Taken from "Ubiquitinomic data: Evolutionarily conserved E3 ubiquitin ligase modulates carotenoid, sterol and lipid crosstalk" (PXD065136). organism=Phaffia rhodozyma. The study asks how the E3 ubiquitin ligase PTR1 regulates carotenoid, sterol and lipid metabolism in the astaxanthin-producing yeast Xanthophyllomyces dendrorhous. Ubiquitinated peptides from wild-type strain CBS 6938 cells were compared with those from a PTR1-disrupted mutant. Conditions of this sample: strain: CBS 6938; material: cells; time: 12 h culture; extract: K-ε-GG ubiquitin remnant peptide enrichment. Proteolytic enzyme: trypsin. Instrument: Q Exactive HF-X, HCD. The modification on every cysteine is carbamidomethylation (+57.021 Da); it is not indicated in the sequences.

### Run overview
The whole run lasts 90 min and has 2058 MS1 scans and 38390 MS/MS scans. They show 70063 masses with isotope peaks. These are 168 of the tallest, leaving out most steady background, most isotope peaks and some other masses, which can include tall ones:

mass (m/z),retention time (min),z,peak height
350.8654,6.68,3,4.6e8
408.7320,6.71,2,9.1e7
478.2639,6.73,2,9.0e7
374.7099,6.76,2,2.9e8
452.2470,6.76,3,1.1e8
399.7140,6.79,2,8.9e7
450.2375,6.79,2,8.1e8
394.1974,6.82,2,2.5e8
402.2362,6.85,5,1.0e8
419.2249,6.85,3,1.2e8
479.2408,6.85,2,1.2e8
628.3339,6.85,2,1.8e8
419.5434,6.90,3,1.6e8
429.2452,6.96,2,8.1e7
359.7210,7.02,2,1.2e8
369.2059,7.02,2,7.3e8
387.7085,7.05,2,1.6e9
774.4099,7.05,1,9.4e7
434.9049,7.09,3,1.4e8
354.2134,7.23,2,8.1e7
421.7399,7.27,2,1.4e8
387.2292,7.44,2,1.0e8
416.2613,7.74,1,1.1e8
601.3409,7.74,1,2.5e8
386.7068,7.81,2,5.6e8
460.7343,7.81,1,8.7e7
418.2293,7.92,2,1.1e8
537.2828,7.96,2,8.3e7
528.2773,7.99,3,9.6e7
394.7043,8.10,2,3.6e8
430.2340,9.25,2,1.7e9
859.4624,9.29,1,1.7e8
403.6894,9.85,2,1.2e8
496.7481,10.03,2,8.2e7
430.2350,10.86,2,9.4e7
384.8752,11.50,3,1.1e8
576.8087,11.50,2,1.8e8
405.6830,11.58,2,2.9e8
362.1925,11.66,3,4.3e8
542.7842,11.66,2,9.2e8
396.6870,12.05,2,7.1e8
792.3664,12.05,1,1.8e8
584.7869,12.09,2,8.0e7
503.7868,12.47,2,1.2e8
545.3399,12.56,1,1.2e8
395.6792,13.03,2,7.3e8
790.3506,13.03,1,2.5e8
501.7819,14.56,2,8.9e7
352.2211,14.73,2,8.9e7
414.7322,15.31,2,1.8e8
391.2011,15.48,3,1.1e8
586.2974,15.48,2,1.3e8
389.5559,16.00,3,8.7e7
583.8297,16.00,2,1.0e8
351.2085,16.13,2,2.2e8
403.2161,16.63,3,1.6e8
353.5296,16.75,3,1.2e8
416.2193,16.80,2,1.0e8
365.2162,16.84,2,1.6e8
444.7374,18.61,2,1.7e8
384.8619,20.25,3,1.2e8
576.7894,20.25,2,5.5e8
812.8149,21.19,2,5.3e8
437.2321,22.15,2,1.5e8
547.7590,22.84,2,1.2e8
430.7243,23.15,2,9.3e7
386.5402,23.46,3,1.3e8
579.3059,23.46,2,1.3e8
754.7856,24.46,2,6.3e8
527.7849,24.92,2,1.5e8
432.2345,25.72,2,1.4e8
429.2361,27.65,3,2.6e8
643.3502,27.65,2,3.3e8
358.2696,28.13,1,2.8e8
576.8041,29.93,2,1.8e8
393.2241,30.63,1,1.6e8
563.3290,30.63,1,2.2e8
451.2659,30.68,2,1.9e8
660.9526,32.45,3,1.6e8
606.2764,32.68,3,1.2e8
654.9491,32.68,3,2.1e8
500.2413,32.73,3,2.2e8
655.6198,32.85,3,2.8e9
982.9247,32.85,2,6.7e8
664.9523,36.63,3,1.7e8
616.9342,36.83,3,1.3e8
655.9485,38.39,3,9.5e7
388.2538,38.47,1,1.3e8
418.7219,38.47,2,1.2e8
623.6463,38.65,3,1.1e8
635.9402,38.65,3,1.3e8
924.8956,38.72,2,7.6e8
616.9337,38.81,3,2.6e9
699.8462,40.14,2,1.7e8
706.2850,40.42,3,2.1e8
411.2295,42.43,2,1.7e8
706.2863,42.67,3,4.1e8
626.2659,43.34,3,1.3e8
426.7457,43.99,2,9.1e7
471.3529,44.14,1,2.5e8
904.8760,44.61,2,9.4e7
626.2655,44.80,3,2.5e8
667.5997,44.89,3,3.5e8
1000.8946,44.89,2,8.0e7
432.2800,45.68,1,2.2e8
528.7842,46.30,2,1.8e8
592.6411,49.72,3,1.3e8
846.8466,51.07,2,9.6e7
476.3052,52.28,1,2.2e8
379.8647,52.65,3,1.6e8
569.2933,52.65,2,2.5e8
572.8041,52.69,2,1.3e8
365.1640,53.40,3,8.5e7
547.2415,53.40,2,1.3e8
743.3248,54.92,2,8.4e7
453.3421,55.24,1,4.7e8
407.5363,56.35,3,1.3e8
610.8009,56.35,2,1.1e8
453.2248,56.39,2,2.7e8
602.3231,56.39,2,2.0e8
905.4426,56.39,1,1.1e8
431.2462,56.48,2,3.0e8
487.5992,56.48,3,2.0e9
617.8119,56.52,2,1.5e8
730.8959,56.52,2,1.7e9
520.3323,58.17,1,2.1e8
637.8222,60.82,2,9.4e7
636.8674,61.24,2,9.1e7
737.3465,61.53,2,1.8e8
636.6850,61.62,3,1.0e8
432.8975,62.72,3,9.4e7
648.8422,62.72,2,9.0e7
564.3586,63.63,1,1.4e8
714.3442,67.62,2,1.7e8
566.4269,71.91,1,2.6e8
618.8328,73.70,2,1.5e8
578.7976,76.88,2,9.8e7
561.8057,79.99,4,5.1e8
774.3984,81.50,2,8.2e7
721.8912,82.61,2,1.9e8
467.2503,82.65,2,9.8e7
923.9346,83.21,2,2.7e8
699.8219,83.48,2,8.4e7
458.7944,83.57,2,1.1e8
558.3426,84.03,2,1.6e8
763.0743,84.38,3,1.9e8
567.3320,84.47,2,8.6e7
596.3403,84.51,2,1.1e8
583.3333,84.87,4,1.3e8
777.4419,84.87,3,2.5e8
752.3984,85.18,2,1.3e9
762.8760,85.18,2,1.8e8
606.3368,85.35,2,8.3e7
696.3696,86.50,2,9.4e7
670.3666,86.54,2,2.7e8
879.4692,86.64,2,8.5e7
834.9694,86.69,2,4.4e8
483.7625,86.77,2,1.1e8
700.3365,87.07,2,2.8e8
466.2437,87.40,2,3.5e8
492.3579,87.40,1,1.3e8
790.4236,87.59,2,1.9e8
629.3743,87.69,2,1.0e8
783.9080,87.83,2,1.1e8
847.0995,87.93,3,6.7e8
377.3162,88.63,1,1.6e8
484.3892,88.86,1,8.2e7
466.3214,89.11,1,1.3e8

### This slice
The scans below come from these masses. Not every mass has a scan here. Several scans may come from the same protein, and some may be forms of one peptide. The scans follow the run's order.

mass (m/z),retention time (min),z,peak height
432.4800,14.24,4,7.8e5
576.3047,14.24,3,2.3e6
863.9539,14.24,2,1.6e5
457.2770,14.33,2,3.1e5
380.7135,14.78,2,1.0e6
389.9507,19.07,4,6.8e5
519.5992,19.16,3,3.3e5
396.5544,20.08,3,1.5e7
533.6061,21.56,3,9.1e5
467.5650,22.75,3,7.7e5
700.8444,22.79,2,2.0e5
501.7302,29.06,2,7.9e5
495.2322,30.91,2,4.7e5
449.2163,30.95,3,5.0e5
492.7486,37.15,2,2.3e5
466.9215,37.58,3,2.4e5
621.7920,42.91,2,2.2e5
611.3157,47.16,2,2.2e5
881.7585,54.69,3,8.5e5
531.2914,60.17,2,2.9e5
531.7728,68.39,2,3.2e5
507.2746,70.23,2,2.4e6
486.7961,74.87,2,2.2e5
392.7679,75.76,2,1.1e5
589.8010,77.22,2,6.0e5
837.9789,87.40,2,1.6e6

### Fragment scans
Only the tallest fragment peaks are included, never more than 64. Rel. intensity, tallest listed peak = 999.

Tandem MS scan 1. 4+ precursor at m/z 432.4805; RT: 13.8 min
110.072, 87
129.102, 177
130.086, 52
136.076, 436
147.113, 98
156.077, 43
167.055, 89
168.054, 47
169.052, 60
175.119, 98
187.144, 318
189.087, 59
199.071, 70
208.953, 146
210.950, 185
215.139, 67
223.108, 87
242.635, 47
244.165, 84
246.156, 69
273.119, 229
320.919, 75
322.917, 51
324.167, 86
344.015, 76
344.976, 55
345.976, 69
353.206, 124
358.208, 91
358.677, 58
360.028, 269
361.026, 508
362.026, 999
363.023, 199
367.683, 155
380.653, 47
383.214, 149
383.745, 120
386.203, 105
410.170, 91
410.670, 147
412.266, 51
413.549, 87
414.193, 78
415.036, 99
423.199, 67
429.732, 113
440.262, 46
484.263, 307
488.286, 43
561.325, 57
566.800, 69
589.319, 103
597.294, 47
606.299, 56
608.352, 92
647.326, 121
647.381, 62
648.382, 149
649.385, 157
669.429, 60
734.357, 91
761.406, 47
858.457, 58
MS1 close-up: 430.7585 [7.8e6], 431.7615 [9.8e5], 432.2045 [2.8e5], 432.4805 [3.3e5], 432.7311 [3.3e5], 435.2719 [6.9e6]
Ion assignments:
| m/z | ion |
|---|---|
| 147.113 | y1 +K |
| 412.266 | y3 +HK |
| 761.406 | y6 +PHD |
| 858.457 | y7 +P |
| 429.732 | y7²⁺ |
| 273.119 | b3 +TGN |
| 386.203 | b4 +I |
| 129.102 | y1-H2O |
| 130.086 | y1-NH3 |
| 647.326 | y5-NH3 |
| 324.167 | y5-NH3²⁺ |
| 606.299 | y10-NH3²⁺ |
| 358.208 | a4 |
| 110.072 | immonium H |
Peptide: TGNILQQNPPHDHKK
Match confidence: good
Protein: Multifunctional fusion protein (A0A0F7STK2, Phaffia rhodozyma)

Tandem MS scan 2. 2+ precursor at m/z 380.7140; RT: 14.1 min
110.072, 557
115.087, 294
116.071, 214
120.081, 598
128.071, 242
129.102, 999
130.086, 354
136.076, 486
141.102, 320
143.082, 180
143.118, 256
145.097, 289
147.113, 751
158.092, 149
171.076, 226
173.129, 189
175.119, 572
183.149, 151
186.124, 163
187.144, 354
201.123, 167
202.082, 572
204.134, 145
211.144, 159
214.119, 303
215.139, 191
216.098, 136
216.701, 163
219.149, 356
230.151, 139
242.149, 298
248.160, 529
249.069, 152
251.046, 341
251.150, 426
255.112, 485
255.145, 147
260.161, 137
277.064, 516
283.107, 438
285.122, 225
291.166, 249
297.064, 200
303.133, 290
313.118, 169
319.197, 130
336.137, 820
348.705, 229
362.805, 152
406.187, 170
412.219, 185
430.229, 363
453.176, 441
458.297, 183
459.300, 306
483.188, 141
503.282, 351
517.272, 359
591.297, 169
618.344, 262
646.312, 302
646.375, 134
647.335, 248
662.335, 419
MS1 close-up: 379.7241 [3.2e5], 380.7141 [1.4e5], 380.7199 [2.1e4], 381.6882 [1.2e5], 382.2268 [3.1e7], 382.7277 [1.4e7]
Ion assignments:
| m/z | ion |
|---|---|
| 147.113 | y1 +K |
| 204.134 | y2 +G |
| 291.166 | y3 +S |
| 618.344 | y6 +DLV |
| 143.082 | b2 +AA |
| 129.102 | y1-H2O |
| 130.086 | y1-NH3 |
| 186.124 | y2-H2O |
| 115.087 | a2 |
Peptide: AADLVSGK
Match confidence: fair
Not ruled out: LSGLGEGK [speculative]
Different peptides fit this precursor.
Protein: Multifunctional fusion protein (A0A0F7STK2, Phaffia rhodozyma), if the peptide is right

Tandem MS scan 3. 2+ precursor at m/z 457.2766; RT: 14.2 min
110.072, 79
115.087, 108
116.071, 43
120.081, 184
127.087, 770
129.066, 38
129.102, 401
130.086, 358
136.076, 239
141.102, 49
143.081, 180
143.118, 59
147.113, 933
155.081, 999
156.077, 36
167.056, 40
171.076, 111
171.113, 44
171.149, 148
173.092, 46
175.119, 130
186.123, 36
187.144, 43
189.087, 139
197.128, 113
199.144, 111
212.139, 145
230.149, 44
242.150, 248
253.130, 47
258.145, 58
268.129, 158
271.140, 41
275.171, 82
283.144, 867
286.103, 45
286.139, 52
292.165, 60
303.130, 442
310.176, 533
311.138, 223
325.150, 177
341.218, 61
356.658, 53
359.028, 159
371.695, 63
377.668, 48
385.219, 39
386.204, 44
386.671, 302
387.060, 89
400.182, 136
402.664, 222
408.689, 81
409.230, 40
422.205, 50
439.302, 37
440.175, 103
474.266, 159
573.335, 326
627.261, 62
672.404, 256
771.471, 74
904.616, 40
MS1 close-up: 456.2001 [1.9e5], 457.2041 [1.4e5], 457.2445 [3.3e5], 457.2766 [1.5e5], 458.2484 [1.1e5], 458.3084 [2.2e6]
Ion assignments:
| m/z | ion |
|---|---|
| 147.113 | y1 +K |
| 275.171 | y2 +Q |
| 474.266 | y4 +AQ |
| 573.335 | y5 +V |
| 672.404 | y6 +V |
| 771.471 | y7 +V |
| 143.081 | b2 +AA |
| 242.150 | b3 +V |
| 341.218 | b4 +V |
| 129.102 | y1-H2O |
| 130.086 | y1-NH3 |
| 258.145 | y2-NH3 |
| 385.219 | y3-H2O |
| 386.204 | y3-NH3 |
| 115.087 | a2 |
Peptide: AAVVVAQQK
Match confidence: firm
Protein: Multifunctional fusion protein (A0A0F7STK2, Phaffia rhodozyma)

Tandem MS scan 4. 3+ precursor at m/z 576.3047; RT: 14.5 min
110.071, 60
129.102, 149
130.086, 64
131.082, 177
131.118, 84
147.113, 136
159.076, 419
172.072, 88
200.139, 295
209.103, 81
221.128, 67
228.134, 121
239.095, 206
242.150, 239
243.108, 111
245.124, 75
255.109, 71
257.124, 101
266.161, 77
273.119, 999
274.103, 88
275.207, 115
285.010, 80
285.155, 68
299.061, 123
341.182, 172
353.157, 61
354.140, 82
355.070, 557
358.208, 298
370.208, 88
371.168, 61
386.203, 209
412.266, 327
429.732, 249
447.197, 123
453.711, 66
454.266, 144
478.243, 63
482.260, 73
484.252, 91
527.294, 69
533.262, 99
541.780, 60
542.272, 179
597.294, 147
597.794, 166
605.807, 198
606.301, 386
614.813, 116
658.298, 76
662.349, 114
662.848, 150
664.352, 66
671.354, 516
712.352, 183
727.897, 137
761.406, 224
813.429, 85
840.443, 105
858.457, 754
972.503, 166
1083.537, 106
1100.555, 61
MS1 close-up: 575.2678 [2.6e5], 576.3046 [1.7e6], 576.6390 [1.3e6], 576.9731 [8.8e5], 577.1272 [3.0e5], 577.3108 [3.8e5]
Same neutral mass as scan 1, in a different charge state. Recurring here: that scan's b3, b4, y1, y3, y6, y7 and y7²⁺.
Ion assignments:
| m/z | ion |
|---|---|
| 147.113 | y1 +K |
| 275.207 | y2 +K |
| 412.266 | y3 +H |
| 527.294 | y4 +D |
| 664.352 | y5 +H |
| 761.406 | y6 +P |
| 858.457 | y7 +P |
| 429.732 | y7²⁺ |
| 972.503 | y8 +N |
| 1100.555 | y9 +Q |
| 614.813 | y10²⁺ +Q |
| 671.354 | y11²⁺ +L |
| 727.897 | y12²⁺ +I |
| 813.429 | y14²⁺ +GN |
| 159.076 | b2 +TG |
| 273.119 | b3 +N |
| 386.203 | b4 +I |
| 129.102 | y1-H2O |
| 130.086 | y1-NH3 |
| 840.443 | y7-H2O |
| 478.243 | y8-NH3²⁺ |
| 1083.537 | y9-NH3 |
| 541.780 | y9-H2O²⁺ |
| 542.272 | y9-NH3²⁺ |
| 605.807 | y10-H2O²⁺ |
| 606.301 | y10-NH3²⁺ |
| 662.349 | y11-H2O²⁺ |
| 662.848 | y11-NH3²⁺ |
| 255.109 | b3-H2O |
| 482.260 | b5-NH3 |
| 131.082 | a2 |
| 245.124 | a3 |
| 358.208 | a4 |
| 172.072 | GN internal |
| 200.139 | NI-CO internal |
| 228.134 | NI internal |
| 242.150 | LQ internal |
| 243.108 | QN internal |
| 257.124 | QQ internal |
| 266.161 | HK internal |
| 285.155 | GNI internal |
| 370.208 | LQQ internal |
| 371.168 | QQN internal |
| 447.197 | PPHD internal |
| 484.252 | LQQN internal |
| 712.352 | PPHDHK internal |
| 110.071 | immonium H |
Peptide: TGNILQQNPPHDHKK
Match confidence: firm
Protein: Multifunctional fusion protein (A0A0F7STK2, Phaffia rhodozyma)

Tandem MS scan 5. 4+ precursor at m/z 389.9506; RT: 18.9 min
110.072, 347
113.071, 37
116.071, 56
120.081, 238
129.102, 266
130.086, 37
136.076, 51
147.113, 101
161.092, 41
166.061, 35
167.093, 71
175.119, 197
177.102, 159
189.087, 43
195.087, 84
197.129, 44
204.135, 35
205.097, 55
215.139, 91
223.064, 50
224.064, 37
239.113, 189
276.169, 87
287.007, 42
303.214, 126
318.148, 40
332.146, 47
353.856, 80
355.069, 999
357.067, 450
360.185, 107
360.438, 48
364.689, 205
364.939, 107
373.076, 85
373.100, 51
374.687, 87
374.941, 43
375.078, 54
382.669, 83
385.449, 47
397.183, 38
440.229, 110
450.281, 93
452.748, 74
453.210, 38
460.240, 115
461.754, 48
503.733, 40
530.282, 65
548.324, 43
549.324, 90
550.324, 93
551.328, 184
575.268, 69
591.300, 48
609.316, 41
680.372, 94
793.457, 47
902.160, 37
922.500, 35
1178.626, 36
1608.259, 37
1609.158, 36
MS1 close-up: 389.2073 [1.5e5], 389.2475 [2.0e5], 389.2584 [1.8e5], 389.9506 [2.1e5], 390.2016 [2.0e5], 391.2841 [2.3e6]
Ion assignments:
| m/z | ion |
|---|---|
| 175.119 | y1 +R |
| 303.214 | y2 +K |
| 450.281 | y3 +F |
| 551.328 | y4 +T |
| 276.169 | y4²⁺ |
| 680.372 | y5 +E |
| 793.457 | y6 +I |
| 922.500 | y7 +E |
| 461.754 | y7²⁺ |
| 530.282 | y8²⁺ +H |
| 353.856 | y8³⁺ |
| 609.316 | y10²⁺ +SA |
| 440.229 | y11³⁺ +T |
| 364.689 | y12⁴⁺ +H |
| 239.113 | b2 +TH |
| 318.148 | b6²⁺ |
| 382.669 | b7²⁺ +E |
| 503.733 | b9²⁺ +IE |
| 452.748 | y7-H2O²⁺ |
| 205.097 | b4-H2O²⁺ |
| 385.449 | precursor-H2O⁴⁺ |
| 397.183 | HTSA internal |
| 110.072 | immonium H |
| 120.081 | immonium F |
| 364.939 | y12⁴⁺ M+1 |
Peptide: THTSAHEIETFKR
Match confidence: firm
Protein: Phenylalanine--tRNA ligase, mitochondrial (A0A0F7STD7, Phaffia rhodozyma)

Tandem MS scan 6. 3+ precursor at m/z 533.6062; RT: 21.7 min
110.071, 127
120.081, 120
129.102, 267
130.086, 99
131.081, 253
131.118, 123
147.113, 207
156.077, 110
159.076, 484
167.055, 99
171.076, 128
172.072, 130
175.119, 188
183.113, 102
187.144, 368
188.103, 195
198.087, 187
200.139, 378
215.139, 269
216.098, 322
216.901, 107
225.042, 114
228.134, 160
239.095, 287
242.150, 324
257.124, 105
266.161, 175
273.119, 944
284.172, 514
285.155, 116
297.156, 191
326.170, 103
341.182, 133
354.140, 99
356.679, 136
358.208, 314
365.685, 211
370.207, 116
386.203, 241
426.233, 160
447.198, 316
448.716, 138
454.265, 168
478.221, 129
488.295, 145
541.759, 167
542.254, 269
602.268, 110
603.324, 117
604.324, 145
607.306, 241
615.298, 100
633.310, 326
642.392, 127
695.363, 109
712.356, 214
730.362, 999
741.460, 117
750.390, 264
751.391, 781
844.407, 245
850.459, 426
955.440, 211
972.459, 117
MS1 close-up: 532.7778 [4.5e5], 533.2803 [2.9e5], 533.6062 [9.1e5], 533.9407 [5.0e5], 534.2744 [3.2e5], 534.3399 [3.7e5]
Against scan 4, the neutral mass is about 128.10 Da lighter. Shared peaks include that scan's b2, b3, b4 and y1. Moved by the same mass, divided by the ion's charge: that scan's y3 to 284.172 (y2 here), y6 to 633.310 (y5 here), y7 to 730.362 (y6 here), y7²⁺ to 365.685 (y6²⁺ here), y8 to 844.407 (y7 here).
Ion assignments:
| m/z | ion |
|---|---|
| 147.113 | y1 +K |
| 284.172 | y2 +H |
| 633.310 | y5 +PHD |
| 730.362 | y6 +P |
| 365.685 | y6²⁺ |
| 844.407 | y7 +N |
| 972.459 | y8 +Q |
| 607.306 | y10²⁺ +LQ |
| 159.076 | b2 +TG |
| 273.119 | b3 +N |
| 386.203 | b4 +I |
| 129.102 | y1-H2O |
| 130.086 | y1-NH3 |
| 266.161 | y2-H2O |
| 615.298 | y5-H2O |
| 712.356 | y6-H2O |
| 356.679 | y6-H2O²⁺ |
| 955.440 | y8-NH3 |
| 478.221 | y8-NH3²⁺ |
| 541.759 | y9-H2O²⁺ |
| 542.254 | y9-NH3²⁺ |
| 131.081 | a2 |
| 358.208 | a4 |
| 172.072 | GN internal |
| 200.139 | NI-CO internal |
| 228.134 | NI internal |
| 242.150 | LQ internal |
| 257.124 | QQ internal |
| 285.155 | GNI internal |
| 370.207 | LQQ internal |
| 447.198 | PPHD internal |
| 110.071 | immonium H |
Peptide: TGNILQQNPPHDHK
Match confidence: firm
Protein: Multifunctional fusion protein (A0A0F7STK2, Phaffia rhodozyma)

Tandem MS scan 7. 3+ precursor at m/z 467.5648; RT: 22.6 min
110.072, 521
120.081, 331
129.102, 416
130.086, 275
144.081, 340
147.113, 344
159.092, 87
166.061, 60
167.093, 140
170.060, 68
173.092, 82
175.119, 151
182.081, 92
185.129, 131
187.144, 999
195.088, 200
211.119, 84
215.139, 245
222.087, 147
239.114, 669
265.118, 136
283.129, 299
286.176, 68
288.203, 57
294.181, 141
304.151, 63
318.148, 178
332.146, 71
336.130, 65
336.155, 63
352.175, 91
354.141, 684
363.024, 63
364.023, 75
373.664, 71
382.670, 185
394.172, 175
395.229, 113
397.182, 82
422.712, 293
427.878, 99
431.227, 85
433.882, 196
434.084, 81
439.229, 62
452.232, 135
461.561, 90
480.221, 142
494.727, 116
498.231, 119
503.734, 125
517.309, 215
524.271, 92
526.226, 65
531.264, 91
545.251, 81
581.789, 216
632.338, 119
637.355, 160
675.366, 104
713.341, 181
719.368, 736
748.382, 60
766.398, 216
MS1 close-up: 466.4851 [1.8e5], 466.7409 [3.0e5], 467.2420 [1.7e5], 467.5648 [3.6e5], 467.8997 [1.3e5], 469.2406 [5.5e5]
Relative to scan 5, this peptide measures about 156.10 Da lighter. Shared peaks include that scan's b2, b6²⁺, b7²⁺ and b9²⁺. Shifted by that mass: that scan's y2 to 147.113 (y1 here), y3 to 294.181 (y2 here), y4 to 395.229 (y3 here), y5 to 524.271 (y4 here), y6 to 637.355 (y5 here).
Ion assignments:
| m/z | ion |
|---|---|
| 147.113 | y1 +K |
| 294.181 | y2 +F |
| 395.229 | y3 +T |
| 524.271 | y4 +E |
| 637.355 | y5 +I |
| 766.398 | y6 +E |
| 452.232 | y7²⁺ +H |
| 531.264 | y9²⁺ +SA |
| 581.789 | y10²⁺ +T |
| 433.882 | y11³⁺ +H |
| 239.114 | b2 +TH |
| 498.231 | b5 +TSA |
| 318.148 | b6²⁺ +H |
| 382.670 | b7²⁺ +E |
| 503.734 | b9²⁺ +IE |
| 129.102 | y1-H2O |
| 130.086 | y1-NH3 |
| 748.382 | y6-H2O |
| 480.221 | b5-H2O |
| 373.664 | b7-H2O²⁺ |
| 494.727 | b9-H2O²⁺ |
| 545.251 | b10-H2O²⁺ |
| 211.119 | a2 |
| 461.561 | precursor-H2O³⁺ |
| 397.182 | HTSA internal |
| 110.072 | immonium H |
| 120.081 | immonium F |
Peptide: THTSAHEIETFK
Match confidence: firm
Protein: Phenylalanine--tRNA ligase, mitochondrial (A0A0F7STD7, Phaffia rhodozyma)

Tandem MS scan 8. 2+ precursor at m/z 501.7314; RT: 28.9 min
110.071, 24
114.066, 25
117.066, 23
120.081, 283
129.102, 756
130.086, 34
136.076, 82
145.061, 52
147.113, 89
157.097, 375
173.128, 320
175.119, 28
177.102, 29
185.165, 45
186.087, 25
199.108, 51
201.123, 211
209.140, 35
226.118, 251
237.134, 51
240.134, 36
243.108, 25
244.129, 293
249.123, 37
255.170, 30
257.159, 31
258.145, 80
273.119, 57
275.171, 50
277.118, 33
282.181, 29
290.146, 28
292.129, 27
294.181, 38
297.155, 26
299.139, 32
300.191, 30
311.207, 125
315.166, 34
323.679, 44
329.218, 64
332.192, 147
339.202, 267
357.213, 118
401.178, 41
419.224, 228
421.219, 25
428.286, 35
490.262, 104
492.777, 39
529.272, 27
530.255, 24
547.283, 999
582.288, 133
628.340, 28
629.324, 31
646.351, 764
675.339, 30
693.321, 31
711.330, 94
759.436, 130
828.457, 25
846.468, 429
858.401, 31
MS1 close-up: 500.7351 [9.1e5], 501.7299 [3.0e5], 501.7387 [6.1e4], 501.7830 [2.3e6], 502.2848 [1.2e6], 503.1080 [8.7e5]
Ion assignments:
| m/z | ion |
|---|---|
| 147.113 | y1 +K |
| 275.171 | y2 +Q |
| 332.192 | y3 +G |
| 419.224 | y4 +S |
| 582.288 | y5 +Y |
| 711.330 | y6 +E |
| 858.401 | y7 +F |
| 145.061 | b2 +SG |
| 292.129 | b3 +F |
| 129.102 | y1-H2O |
| 130.086 | y1-NH3 |
| 257.159 | y2-H2O |
| 258.145 | y2-NH3 |
| 315.166 | y3-NH3 |
| 693.321 | y6-H2O |
| 117.066 | a2 |
| 120.081 | immonium F |
| 136.076 | immonium Y |
Peptide: SGFEYSGQK
Match confidence: firm
Protein: Multifunctional fusion protein (A0A0F7STK2, Phaffia rhodozyma)

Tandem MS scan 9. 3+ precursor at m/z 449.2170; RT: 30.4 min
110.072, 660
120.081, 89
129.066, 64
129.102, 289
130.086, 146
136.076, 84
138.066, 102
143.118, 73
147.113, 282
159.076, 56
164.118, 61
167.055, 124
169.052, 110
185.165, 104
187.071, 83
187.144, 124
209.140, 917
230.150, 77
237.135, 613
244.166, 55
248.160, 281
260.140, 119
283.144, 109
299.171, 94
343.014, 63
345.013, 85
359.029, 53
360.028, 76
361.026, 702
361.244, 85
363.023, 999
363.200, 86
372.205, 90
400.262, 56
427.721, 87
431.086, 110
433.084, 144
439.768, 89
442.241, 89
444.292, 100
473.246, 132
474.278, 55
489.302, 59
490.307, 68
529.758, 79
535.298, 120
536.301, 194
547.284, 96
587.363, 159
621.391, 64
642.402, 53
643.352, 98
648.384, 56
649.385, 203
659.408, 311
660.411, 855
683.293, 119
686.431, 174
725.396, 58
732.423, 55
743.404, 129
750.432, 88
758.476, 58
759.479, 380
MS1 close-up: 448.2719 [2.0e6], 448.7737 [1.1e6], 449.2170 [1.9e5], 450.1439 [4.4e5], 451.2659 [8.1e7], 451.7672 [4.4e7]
Ion assignments:
| m/z | ion |
|---|---|
| 147.113 | y1 +K |
| 547.284 | y4 +EDR |
| 743.404 | y6 +PV |
| 372.205 | y6²⁺ |
| 529.758 | y9²⁺ +GEE |
| 129.102 | y1-H2O |
| 130.086 | y1-NH3 |
| 725.396 | y6-H2O |
| 363.200 | y6-H2O²⁺ |
| 427.721 | y7-H2O²⁺ |
| 260.140 | a2 |
Peptide: TWGEEPVEDRK
Match confidence: good
Protein: KRR1-interacting protein involved in 40S ribosome biogenesis (A0A0F7SED8, Phaffia rhodozyma)
Likely also present: HVGIGALTK (2+), giving b2 237.135, y2 248.160, y3 361.244, y5 489.302, b6 535.298, b7 648.384, y7 659.408, y8 758.476

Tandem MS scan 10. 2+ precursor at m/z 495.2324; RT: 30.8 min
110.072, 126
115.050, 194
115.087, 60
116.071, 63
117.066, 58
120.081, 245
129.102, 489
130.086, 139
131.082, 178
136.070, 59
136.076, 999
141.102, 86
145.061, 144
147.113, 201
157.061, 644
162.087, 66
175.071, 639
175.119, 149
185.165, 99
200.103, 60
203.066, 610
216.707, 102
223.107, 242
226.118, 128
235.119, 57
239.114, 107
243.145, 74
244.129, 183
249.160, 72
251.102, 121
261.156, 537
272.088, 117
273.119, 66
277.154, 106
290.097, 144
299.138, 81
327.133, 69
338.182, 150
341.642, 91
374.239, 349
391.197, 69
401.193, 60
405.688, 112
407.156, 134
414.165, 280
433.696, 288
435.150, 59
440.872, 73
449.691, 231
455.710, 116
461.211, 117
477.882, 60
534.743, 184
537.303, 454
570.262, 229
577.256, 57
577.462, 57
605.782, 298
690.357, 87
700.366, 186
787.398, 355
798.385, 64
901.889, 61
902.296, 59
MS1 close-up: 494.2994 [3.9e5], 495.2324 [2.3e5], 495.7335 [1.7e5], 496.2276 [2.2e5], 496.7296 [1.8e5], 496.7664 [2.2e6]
Ion assignments:
| m/z | ion |
|---|---|
| 147.113 | y1 +K |
| 261.156 | y2 +N |
| 374.239 | y3 +L |
| 537.303 | y4 +Y |
| 700.366 | y5 +Y |
| 787.398 | y6 +S |
| 203.066 | b2 +SD |
| 290.097 | b3 +S |
| 129.102 | y1-H2O |
| 130.086 | y1-NH3 |
| 243.145 | y2-H2O |
| 244.129 | y2-NH3 |
| 272.088 | b3-H2O |
| 435.150 | b4-H2O |
| 175.071 | a2 |
| 223.107 | SY-CO internal |
| 249.160 | YL-CO internal |
| 251.102 | SY internal |
| 277.154 | YL internal |
| 299.138 | YY-CO internal |
| 327.133 | YY internal |
| 391.197 | YLN internal |
| 414.165 | SYY internal |
| 136.076 | immonium Y |
Peptide: SDSYYLNK
Match confidence: firm
Protein: Phenylalanine--tRNA ligase, mitochondrial (A0A0F7STD7, Phaffia rhodozyma)

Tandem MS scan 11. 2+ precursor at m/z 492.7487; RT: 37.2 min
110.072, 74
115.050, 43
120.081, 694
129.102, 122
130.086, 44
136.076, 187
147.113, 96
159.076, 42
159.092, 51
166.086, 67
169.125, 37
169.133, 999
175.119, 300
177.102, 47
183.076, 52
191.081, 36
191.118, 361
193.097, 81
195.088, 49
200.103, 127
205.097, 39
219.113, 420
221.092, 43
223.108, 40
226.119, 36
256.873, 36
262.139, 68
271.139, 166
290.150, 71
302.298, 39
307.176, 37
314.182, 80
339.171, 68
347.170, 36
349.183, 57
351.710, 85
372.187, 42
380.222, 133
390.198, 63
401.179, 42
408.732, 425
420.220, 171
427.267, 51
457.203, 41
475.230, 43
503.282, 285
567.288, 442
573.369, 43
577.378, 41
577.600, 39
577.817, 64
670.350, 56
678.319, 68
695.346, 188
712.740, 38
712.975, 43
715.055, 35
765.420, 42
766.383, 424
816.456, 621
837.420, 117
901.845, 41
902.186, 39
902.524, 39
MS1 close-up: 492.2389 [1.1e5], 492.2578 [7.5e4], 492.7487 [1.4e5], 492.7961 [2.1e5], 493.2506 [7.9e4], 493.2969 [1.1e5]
Ion assignments:
| m/z | ion |
|---|---|
| 175.119 | y1 +R |
| 349.183 | y3 +SS |
| 420.220 | y4 +A |
| 567.288 | y5 +F |
| 695.346 | y6 +Q |
| 766.383 | y7 +A |
| 837.420 | y8 +A |
| 219.113 | b2 +FA |
| 290.150 | b3 +A |
| 678.319 | y6-NH3 |
| 339.171 | y6-H2O²⁺ |
| 401.179 | b4-NH3 |
| 191.118 | a2 |
| 159.076 | AS internal |
| 200.103 | AQ internal |
| 271.139 | AAQ internal |
| 347.170 | AQF internal |
| 120.081 | immonium F |
Peptide: FAAQFASSR
Match confidence: firm
Protein: Phenylalanine--tRNA ligase, mitochondrial (A0A0F7STD7, Phaffia rhodozyma)

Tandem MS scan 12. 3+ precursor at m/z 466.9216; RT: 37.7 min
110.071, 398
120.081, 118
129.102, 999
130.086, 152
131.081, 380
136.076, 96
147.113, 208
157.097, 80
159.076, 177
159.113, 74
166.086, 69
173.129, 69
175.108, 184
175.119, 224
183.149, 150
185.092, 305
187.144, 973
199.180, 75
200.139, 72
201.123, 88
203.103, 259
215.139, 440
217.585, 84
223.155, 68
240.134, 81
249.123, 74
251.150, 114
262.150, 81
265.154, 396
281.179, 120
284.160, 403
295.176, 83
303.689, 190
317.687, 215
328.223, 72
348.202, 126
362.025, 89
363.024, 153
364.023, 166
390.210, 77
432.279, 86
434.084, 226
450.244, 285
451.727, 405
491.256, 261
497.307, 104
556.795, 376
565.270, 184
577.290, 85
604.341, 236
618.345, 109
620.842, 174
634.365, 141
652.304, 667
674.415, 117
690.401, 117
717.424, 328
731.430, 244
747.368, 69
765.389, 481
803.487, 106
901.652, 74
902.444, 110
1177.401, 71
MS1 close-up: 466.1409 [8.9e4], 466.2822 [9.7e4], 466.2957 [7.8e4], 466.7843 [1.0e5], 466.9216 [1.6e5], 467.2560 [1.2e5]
Ion assignments:
| m/z | ion |
|---|---|
| 175.119 | y1 +R |
| 450.244 | y3 +FQ |
| 565.270 | y4 +D |
| 652.304 | y5 +S |
| 765.389 | y6 +L |
| 902.444 | y7 +H |
| 451.727 | y7²⁺ |
| 556.795 | y9²⁺ +PI |
| 620.842 | y10²⁺ +K |
| 159.076 | b2 +SA |
| 497.307 | b5 +KPI |
| 634.365 | b6 +H |
| 317.687 | b6²⁺ |
| 131.081 | a2 |
| 348.202 | PIH internal |
| 110.071 | immonium H |
| 120.081 | immonium F |
Peptide: SAKPIHLSDFQR
Match confidence: firm
Protein: KRR1-interacting protein involved in 40S ribosome biogenesis (A0A0F7SED8, Phaffia rhodozyma)
Likely also present: TIILTGASR (2+), giving b2 215.139, y2 262.150, b3 328.223, y4 390.210, y5 491.256, y6 604.341, y7 717.424

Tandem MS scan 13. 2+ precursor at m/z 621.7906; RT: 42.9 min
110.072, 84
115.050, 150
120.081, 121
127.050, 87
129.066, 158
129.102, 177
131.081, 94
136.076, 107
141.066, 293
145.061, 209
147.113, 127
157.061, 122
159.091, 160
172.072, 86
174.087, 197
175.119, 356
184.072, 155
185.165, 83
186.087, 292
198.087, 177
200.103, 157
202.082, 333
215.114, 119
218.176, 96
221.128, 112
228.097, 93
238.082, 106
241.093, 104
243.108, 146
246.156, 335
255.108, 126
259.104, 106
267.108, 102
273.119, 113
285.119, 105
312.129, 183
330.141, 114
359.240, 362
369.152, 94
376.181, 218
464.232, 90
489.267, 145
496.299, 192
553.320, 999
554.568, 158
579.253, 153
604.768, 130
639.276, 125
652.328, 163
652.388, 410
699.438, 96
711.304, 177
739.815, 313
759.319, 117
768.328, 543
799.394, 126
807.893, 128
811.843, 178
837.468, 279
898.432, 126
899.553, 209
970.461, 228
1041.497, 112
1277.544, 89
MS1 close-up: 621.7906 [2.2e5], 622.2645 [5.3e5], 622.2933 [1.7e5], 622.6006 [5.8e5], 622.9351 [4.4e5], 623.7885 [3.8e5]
Ion assignments:
| m/z | ion |
|---|---|
| 147.113 | y1 +K |
| 376.181 | y3 +ND |
| 489.267 | y4 +I |
| 652.328 | y5 +Y |
| 799.394 | y6 +F |
| 970.461 | y8 +GN |
| 1041.497 | y9 +A |
| 202.082 | b2 +NS |
| 273.119 | b3 +A |
| 330.141 | b4 +G |
| 129.102 | y1-H2O |
| 184.072 | b2-H2O |
| 255.108 | b3-H2O |
| 312.129 | b4-H2O |
| 174.087 | a2 |
| 243.108 | AGN internal |
| 120.081 | immonium F |
| 136.076 | immonium Y |
Peptide: NSAGNFYINDK
Match confidence: firm
Protein: Multifunctional fusion protein (A0A0F7STK2, Phaffia rhodozyma)

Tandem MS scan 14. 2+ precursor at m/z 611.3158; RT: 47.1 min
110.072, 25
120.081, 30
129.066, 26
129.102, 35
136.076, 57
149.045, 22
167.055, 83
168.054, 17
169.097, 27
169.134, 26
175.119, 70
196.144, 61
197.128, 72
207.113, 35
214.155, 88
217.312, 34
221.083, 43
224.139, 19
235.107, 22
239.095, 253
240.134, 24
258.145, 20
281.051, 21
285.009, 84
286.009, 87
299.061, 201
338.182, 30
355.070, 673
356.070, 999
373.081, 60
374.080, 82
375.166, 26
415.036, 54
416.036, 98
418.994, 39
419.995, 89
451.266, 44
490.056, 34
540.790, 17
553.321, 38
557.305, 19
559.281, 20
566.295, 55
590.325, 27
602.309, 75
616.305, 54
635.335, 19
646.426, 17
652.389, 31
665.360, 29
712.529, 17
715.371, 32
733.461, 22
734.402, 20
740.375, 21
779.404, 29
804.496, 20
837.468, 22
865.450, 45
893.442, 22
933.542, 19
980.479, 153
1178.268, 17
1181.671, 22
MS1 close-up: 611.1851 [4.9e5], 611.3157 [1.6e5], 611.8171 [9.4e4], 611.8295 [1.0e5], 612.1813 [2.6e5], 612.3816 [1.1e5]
Ion assignments:
| m/z | ion |
|---|---|
| 175.119 | y1 +R |
| 338.182 | y2 +Y |
| 451.266 | y3 +L |
| 566.295 | y4 +D |
| 665.360 | y5 +V |
| 779.404 | y6 +N |
| 893.442 | y7 +N |
| 980.479 | y8 +S |
| 224.139 | b2-H2O |
| 214.155 | a2 |
| 602.309 | precursor-H2O²⁺ |
| 136.076 | immonium Y |
Peptide: QISNNVDLYR
Match confidence: good
Protein: Multifunctional fusion protein (A0A0F7STK2, Phaffia rhodozyma)

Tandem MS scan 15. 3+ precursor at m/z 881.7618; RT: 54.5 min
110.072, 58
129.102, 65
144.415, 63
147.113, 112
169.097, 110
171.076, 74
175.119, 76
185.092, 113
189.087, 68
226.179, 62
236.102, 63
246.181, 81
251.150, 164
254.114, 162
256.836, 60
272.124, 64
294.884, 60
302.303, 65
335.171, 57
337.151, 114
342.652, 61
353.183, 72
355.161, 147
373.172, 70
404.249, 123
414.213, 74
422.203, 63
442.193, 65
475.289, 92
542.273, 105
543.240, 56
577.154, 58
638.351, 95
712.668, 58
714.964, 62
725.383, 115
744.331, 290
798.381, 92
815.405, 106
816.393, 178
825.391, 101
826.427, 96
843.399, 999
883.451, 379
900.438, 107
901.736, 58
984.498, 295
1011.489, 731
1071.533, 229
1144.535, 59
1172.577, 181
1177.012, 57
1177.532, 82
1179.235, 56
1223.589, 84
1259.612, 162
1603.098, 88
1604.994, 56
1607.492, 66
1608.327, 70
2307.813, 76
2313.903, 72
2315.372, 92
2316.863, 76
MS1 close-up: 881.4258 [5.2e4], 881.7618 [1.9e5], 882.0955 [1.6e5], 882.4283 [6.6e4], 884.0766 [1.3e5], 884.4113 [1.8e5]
Ion assignments:
| m/z | ion |
|---|---|
| 147.113 | y1 +K |
| 246.181 | y2 +V |
| 404.249 | y4 +SA |
| 475.289 | y5 +A |
| 638.351 | y6 +Y |
| 725.383 | y7 +S |
| 826.427 | y8 +T |
| 883.451 | y9 +G |
| 984.498 | y10 +T |
| 1071.533 | y11 +S |
| 1172.577 | y12 +T |
| 1259.612 | y13 +S |
| 816.393 | y17²⁺ |
| 900.438 | y19²⁺ +PA |
| 251.150 | b2 +HL |
| 414.213 | b3 +Y |
| 542.273 | b4 +Q |
| 744.331 | b6 +SD |
| 843.399 | b7 +V |
| 422.203 | b7²⁺ |
| 1011.489 | b9 +PA |
| 129.102 | y1-H2O |
| 825.391 | b7-H2O |
| 815.405 | a7 |
| 169.097 | PA internal |
| 171.076 | ST-H2O internal |
| 185.092 | PS internal |
| 189.087 | ST internal |
| 254.114 | PSS-H2O internal |
| 272.124 | PSS internal |
| 353.183 | PAPS internal |
| 373.172 | PSST internal |
| 110.072 | immonium H |
Peptide: HLYQSDVPAPSSTSTSTGTSYASAVK via the M+1 peak
Match confidence: firm
Protein: Uncharacterized protein (A0A0F7SFL3, Phaffia rhodozyma)

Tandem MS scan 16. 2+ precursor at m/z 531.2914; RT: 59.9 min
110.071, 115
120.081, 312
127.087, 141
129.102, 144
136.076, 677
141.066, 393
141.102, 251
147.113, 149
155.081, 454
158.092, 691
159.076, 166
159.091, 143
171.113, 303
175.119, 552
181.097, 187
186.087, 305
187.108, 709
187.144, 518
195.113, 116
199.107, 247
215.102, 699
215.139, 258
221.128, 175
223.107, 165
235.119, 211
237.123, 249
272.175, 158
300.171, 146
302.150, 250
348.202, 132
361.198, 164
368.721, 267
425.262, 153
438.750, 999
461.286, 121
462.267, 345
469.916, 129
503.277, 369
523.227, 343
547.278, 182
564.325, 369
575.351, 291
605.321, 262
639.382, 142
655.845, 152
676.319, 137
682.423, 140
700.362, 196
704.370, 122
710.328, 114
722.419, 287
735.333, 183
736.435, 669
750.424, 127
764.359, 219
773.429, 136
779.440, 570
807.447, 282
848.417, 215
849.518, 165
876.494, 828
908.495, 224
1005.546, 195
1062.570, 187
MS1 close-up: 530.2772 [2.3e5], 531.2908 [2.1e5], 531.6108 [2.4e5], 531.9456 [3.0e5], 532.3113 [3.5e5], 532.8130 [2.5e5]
Ion assignments:
| m/z | ion |
|---|---|
| 175.119 | y1 +R |
| 462.267 | y4 +TSV |
| 575.351 | y5 +L |
| 722.419 | y6 +F |
| 779.440 | y7 +G |
| 876.494 | y8 +P |
| 438.750 | y8²⁺ |
| 186.087 | b2 +NA |
| 158.092 | a2 |
| 302.150 | PGF internal |
| 120.081 | immonium F |
Peptide: NAPGFLTSVR
Match confidence: firm
Protein: Uncharacterized protein (A0A0F7SFL3, Phaffia rhodozyma)

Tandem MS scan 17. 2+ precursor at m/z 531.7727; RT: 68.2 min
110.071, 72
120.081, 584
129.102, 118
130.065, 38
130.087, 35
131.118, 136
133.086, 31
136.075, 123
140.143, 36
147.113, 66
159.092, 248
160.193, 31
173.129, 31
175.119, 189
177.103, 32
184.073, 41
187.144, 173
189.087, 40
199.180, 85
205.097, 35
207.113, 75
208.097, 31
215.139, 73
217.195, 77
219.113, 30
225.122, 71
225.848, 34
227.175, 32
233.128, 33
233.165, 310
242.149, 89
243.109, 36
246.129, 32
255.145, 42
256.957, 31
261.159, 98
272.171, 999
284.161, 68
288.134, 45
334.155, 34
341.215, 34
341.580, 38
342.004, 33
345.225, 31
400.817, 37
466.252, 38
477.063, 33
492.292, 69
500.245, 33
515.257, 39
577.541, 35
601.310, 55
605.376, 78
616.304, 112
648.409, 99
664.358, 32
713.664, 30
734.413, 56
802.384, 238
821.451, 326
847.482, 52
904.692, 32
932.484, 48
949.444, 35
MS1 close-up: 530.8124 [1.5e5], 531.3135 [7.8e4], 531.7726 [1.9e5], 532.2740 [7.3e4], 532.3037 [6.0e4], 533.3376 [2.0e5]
Ion assignments:
| m/z | ion |
|---|---|
| 175.119 | y1 +R |
| 272.171 | y2 +P |
| 515.257 | y4 +QD |
| 616.304 | y5 +T |
| 802.384 | y6 +W |
| 949.444 | y7 +F |
| 261.159 | b2 +LF |
| 255.145 | y2-NH3 |
| 233.165 | a2 |
| 288.134 | WT internal |
| 334.155 | FW internal |
| 120.081 | immonium F |
| 159.092 | immonium W |
Peptide: LFWTQDPR
Match confidence: firm
Protein: Phenylalanine--tRNA ligase, mitochondrial (A0A0F7STD7, Phaffia rhodozyma)

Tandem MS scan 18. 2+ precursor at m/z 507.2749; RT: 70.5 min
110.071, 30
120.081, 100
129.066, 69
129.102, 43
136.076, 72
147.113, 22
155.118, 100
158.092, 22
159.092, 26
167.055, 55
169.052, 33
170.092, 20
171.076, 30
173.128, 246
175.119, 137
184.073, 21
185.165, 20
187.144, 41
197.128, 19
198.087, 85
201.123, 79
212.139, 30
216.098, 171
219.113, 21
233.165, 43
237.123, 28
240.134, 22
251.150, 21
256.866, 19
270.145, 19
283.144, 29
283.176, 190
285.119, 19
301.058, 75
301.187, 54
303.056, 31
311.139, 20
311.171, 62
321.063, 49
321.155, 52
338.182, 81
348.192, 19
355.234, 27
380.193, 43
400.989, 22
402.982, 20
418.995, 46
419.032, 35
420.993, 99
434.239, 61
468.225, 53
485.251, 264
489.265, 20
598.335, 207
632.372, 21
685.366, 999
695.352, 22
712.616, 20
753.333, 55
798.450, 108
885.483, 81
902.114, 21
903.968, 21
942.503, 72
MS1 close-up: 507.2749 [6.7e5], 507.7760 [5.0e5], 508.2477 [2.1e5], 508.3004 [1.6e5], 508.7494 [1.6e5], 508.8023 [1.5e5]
Ion assignments:
| m/z | ion |
|---|---|
| 175.119 | y1 +R |
| 338.182 | y2 +Y |
| 485.251 | y3 +F |
| 598.335 | y4 +I |
| 685.366 | y5 +S |
| 798.450 | y6 +I |
| 885.483 | y7 +S |
| 942.503 | y8 +G |
| 129.066 | b2 +AG |
| 216.098 | b3 +S |
| 158.092 | y1-NH3 |
| 321.155 | y2-NH3 |
| 468.225 | y3-NH3 |
| 434.239 | y7-H2O²⁺ |
| 198.087 | b3-H2O |
| 311.171 | b4-H2O |
| 173.128 | SI-CO internal |
| 201.123 | SI internal |
| 283.144 | FY-CO internal |
| 311.139 | FY internal |
| 348.192 | SIF internal |
| 120.081 | immonium F |
| 136.076 | immonium Y |
Peptide: AGSISIFYR
Match confidence: firm
Protein: Multifunctional fusion protein (A0A0F7STK2, Phaffia rhodozyma)

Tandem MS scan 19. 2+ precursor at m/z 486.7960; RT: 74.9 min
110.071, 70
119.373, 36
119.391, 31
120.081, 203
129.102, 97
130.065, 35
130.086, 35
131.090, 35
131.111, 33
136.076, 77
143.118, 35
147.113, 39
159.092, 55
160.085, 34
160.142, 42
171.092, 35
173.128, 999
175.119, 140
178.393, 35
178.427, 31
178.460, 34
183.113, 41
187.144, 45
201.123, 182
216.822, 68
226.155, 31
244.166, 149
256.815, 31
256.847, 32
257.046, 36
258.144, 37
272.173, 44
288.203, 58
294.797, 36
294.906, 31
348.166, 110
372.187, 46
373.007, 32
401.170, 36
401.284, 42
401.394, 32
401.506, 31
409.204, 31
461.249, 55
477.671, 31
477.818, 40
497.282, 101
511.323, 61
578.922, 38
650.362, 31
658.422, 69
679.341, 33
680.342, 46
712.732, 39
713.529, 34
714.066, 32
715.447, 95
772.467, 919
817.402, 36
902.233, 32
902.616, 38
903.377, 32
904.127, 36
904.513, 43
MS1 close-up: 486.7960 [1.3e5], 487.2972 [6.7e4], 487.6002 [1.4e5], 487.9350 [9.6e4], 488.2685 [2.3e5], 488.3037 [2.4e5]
Ion assignments:
| m/z | ion |
|---|---|
| 175.119 | y1 +R |
| 288.203 | y2 +L |
| 401.284 | y3 +I |
| 658.422 | y6 +GLS |
| 715.447 | y7 +G |
| 772.467 | y8 +G |
| 201.123 | b2 +SL |
| 258.144 | b3 +G |
| 372.187 | b5 +GG |
| 183.113 | b2-H2O |
| 173.128 | a2 |
Peptide: SLGGGLSILR
Match confidence: firm
Protein: STX18 (A0A0F7SJW9, Phaffia rhodozyma)

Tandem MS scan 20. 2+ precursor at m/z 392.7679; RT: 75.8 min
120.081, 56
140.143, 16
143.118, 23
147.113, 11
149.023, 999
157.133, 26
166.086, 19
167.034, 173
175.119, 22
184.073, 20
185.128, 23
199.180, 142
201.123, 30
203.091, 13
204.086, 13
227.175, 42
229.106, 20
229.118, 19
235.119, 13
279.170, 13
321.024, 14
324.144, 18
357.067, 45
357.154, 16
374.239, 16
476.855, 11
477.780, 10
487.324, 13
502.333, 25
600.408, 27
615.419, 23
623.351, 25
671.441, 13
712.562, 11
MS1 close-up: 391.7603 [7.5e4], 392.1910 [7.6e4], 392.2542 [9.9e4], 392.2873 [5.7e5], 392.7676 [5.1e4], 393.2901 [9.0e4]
Ion assignments:
| m/z | ion |
|---|---|
| 147.113 | y1 +K |
| 374.239 | y4 +GLG |
| 487.324 | y5 +L |
| 600.408 | y6 +L |
| 671.441 | y7 +A |
| 185.128 | b2 +LA |
| 157.133 | a2 |
Peptide: LALLGLGK
Match confidence: good
Protein: KRR1-interacting protein involved in 40S ribosome biogenesis (A0A0F7SED8, Phaffia rhodozyma)

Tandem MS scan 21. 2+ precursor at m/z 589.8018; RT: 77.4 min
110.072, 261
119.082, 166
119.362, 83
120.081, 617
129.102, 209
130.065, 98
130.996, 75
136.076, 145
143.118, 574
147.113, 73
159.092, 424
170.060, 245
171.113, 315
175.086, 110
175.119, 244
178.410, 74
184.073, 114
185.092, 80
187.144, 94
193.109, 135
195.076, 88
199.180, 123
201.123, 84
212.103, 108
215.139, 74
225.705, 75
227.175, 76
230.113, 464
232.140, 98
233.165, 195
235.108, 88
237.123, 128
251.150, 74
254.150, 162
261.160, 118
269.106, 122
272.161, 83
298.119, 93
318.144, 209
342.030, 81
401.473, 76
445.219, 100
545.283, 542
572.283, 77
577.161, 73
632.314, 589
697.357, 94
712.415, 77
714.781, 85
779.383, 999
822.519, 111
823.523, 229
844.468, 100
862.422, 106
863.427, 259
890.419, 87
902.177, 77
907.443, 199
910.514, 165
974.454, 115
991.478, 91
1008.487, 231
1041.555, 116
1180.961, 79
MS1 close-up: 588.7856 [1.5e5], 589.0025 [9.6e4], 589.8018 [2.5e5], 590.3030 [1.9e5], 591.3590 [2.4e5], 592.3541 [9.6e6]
Ion assignments:
| m/z | ion |
|---|---|
| 175.119 | y1 +R |
| 545.283 | y4 +PWS |
| 632.314 | y5 +S |
| 779.383 | y6 +F |
| 907.443 | y7 +Q |
| 1008.487 | y8 +T |
| 171.113 | b2 +GI |
| 272.161 | b3 +T |
| 890.419 | y7-NH3 |
| 445.219 | y7-H2O²⁺ |
| 254.150 | b3-H2O |
| 143.118 | a2 |
| 185.092 | SP internal |
| 187.144 | IT-CO internal |
| 212.103 | TQ-H2O internal |
| 215.139 | IT internal |
| 230.113 | TQ internal |
| 235.108 | FS internal |
| 120.081 | immonium F |
| 159.092 | immonium W |
Peptide: GITQFSPWSR
Match confidence: firm
Protein: Phenylalanine--tRNA ligase, mitochondrial (A0A0F7STD7, Phaffia rhodozyma)

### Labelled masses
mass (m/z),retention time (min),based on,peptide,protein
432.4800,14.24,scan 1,TGNILQQNPPHDHKK,Multifunctional fusion protein (A0A0F7STK2)
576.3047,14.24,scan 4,TGNILQQNPPHDHKK,Multifunctional fusion protein (A0A0F7STK2)
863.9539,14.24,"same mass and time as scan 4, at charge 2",TGNILQQNPPHDHKK,Multifunctional fusion protein (A0A0F7STK2)
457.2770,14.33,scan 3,AAVVVAQQK,Multifunctional fusion protein (A0A0F7STK2)
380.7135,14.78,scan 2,AADLVSGK (uncertain),"Multifunctional fusion protein (A0A0F7STK2), if the peptide is right"
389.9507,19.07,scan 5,THTSAHEIETFKR,"Phenylalanine--tRNA ligase, mitochondrial (A0A0F7STD7)"
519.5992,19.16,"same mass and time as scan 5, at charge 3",THTSAHEIETFKR,"Phenylalanine--tRNA ligase, mitochondrial (A0A0F7STD7)"
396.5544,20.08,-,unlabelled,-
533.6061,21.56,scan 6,TGNILQQNPPHDHK,Multifunctional fusion protein (A0A0F7STK2)
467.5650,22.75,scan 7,THTSAHEIETFK,"Phenylalanine--tRNA ligase, mitochondrial (A0A0F7STD7)"
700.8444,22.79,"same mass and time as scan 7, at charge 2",THTSAHEIETFK,"Phenylalanine--tRNA ligase, mitochondrial (A0A0F7STD7)"
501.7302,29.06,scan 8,SGFEYSGQK,Multifunctional fusion protein (A0A0F7STK2)
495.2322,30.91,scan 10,SDSYYLNK,"Phenylalanine--tRNA ligase, mitochondrial (A0A0F7STD7)"
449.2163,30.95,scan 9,TWGEEPVEDRK,KRR1-interacting protein involved in 40S ribosome biogenesis (A0A0F7SED8)
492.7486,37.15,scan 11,FAAQFASSR,"Phenylalanine--tRNA ligase, mitochondrial (A0A0F7STD7)"
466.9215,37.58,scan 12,SAKPIHLSDFQR,KRR1-interacting protein involved in 40S ribosome biogenesis (A0A0F7SED8)
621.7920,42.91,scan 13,NSAGNFYINDK,Multifunctional fusion protein (A0A0F7STK2)
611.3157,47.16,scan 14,QISNNVDLYR,Multifunctional fusion protein (A0A0F7STK2)
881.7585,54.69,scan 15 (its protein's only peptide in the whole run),HLYQSDVPAPSSTSTSTGTSYASAVK via the M+1 peak,Uncharacterized protein (A0A0F7SFL3) (rests on one peptide)
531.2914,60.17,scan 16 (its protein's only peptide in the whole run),NAPGFLTSVR,Uncharacterized protein (A0A0F7SFL3) (rests on one peptide)
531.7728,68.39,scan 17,LFWTQDPR,"Phenylalanine--tRNA ligase, mitochondrial (A0A0F7STD7)"
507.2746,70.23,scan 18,AGSISIFYR,Multifunctional fusion protein (A0A0F7STK2)
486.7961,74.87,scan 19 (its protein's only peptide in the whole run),SLGGGLSILR,STX18 (A0A0F7SJW9) (rests on one peptide)
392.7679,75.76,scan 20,LALLGLGK,KRR1-interacting protein involved in 40S ribosome biogenesis (A0A0F7SED8)
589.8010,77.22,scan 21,GITQFSPWSR,"Phenylalanine--tRNA ligase, mitochondrial (A0A0F7STD7)"
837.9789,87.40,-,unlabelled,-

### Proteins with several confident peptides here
- Scans 1, 3, 4, 6, 8, 13, 14 and 18: 7 peptides of Multifunctional fusion protein (A0A0F7STK2, Phaffia rhodozyma). These scans cover residues 56-70, 279-288, 321-329, 469-477, 480-490 and 513-521 of its 545 residues. Scan 2 may belong here too.
- Scans 5, 7, 10, 11, 17 and 21: 6 peptides of Phenylalanine--tRNA ligase, mitochondrial (A0A0F7STD7, Phaffia rhodozyma). These scans cover residues 115-122, 128-140 and 327-353 of its 450 residues.
- Scans 9, 12 and 20: 3 peptides of KRR1-interacting protein involved in 40S ribosome biogenesis (A0A0F7SED8, Phaffia rhodozyma). These scans cover residues 103-114, 397-404 and 656-666 of its 737 residues.
- Scans 15 and 16: 2 peptides of Uncharacterized protein (A0A0F7SFL3, Phaffia rhodozyma). These scans cover residues 54-63 and 83-108 of its 143 residues.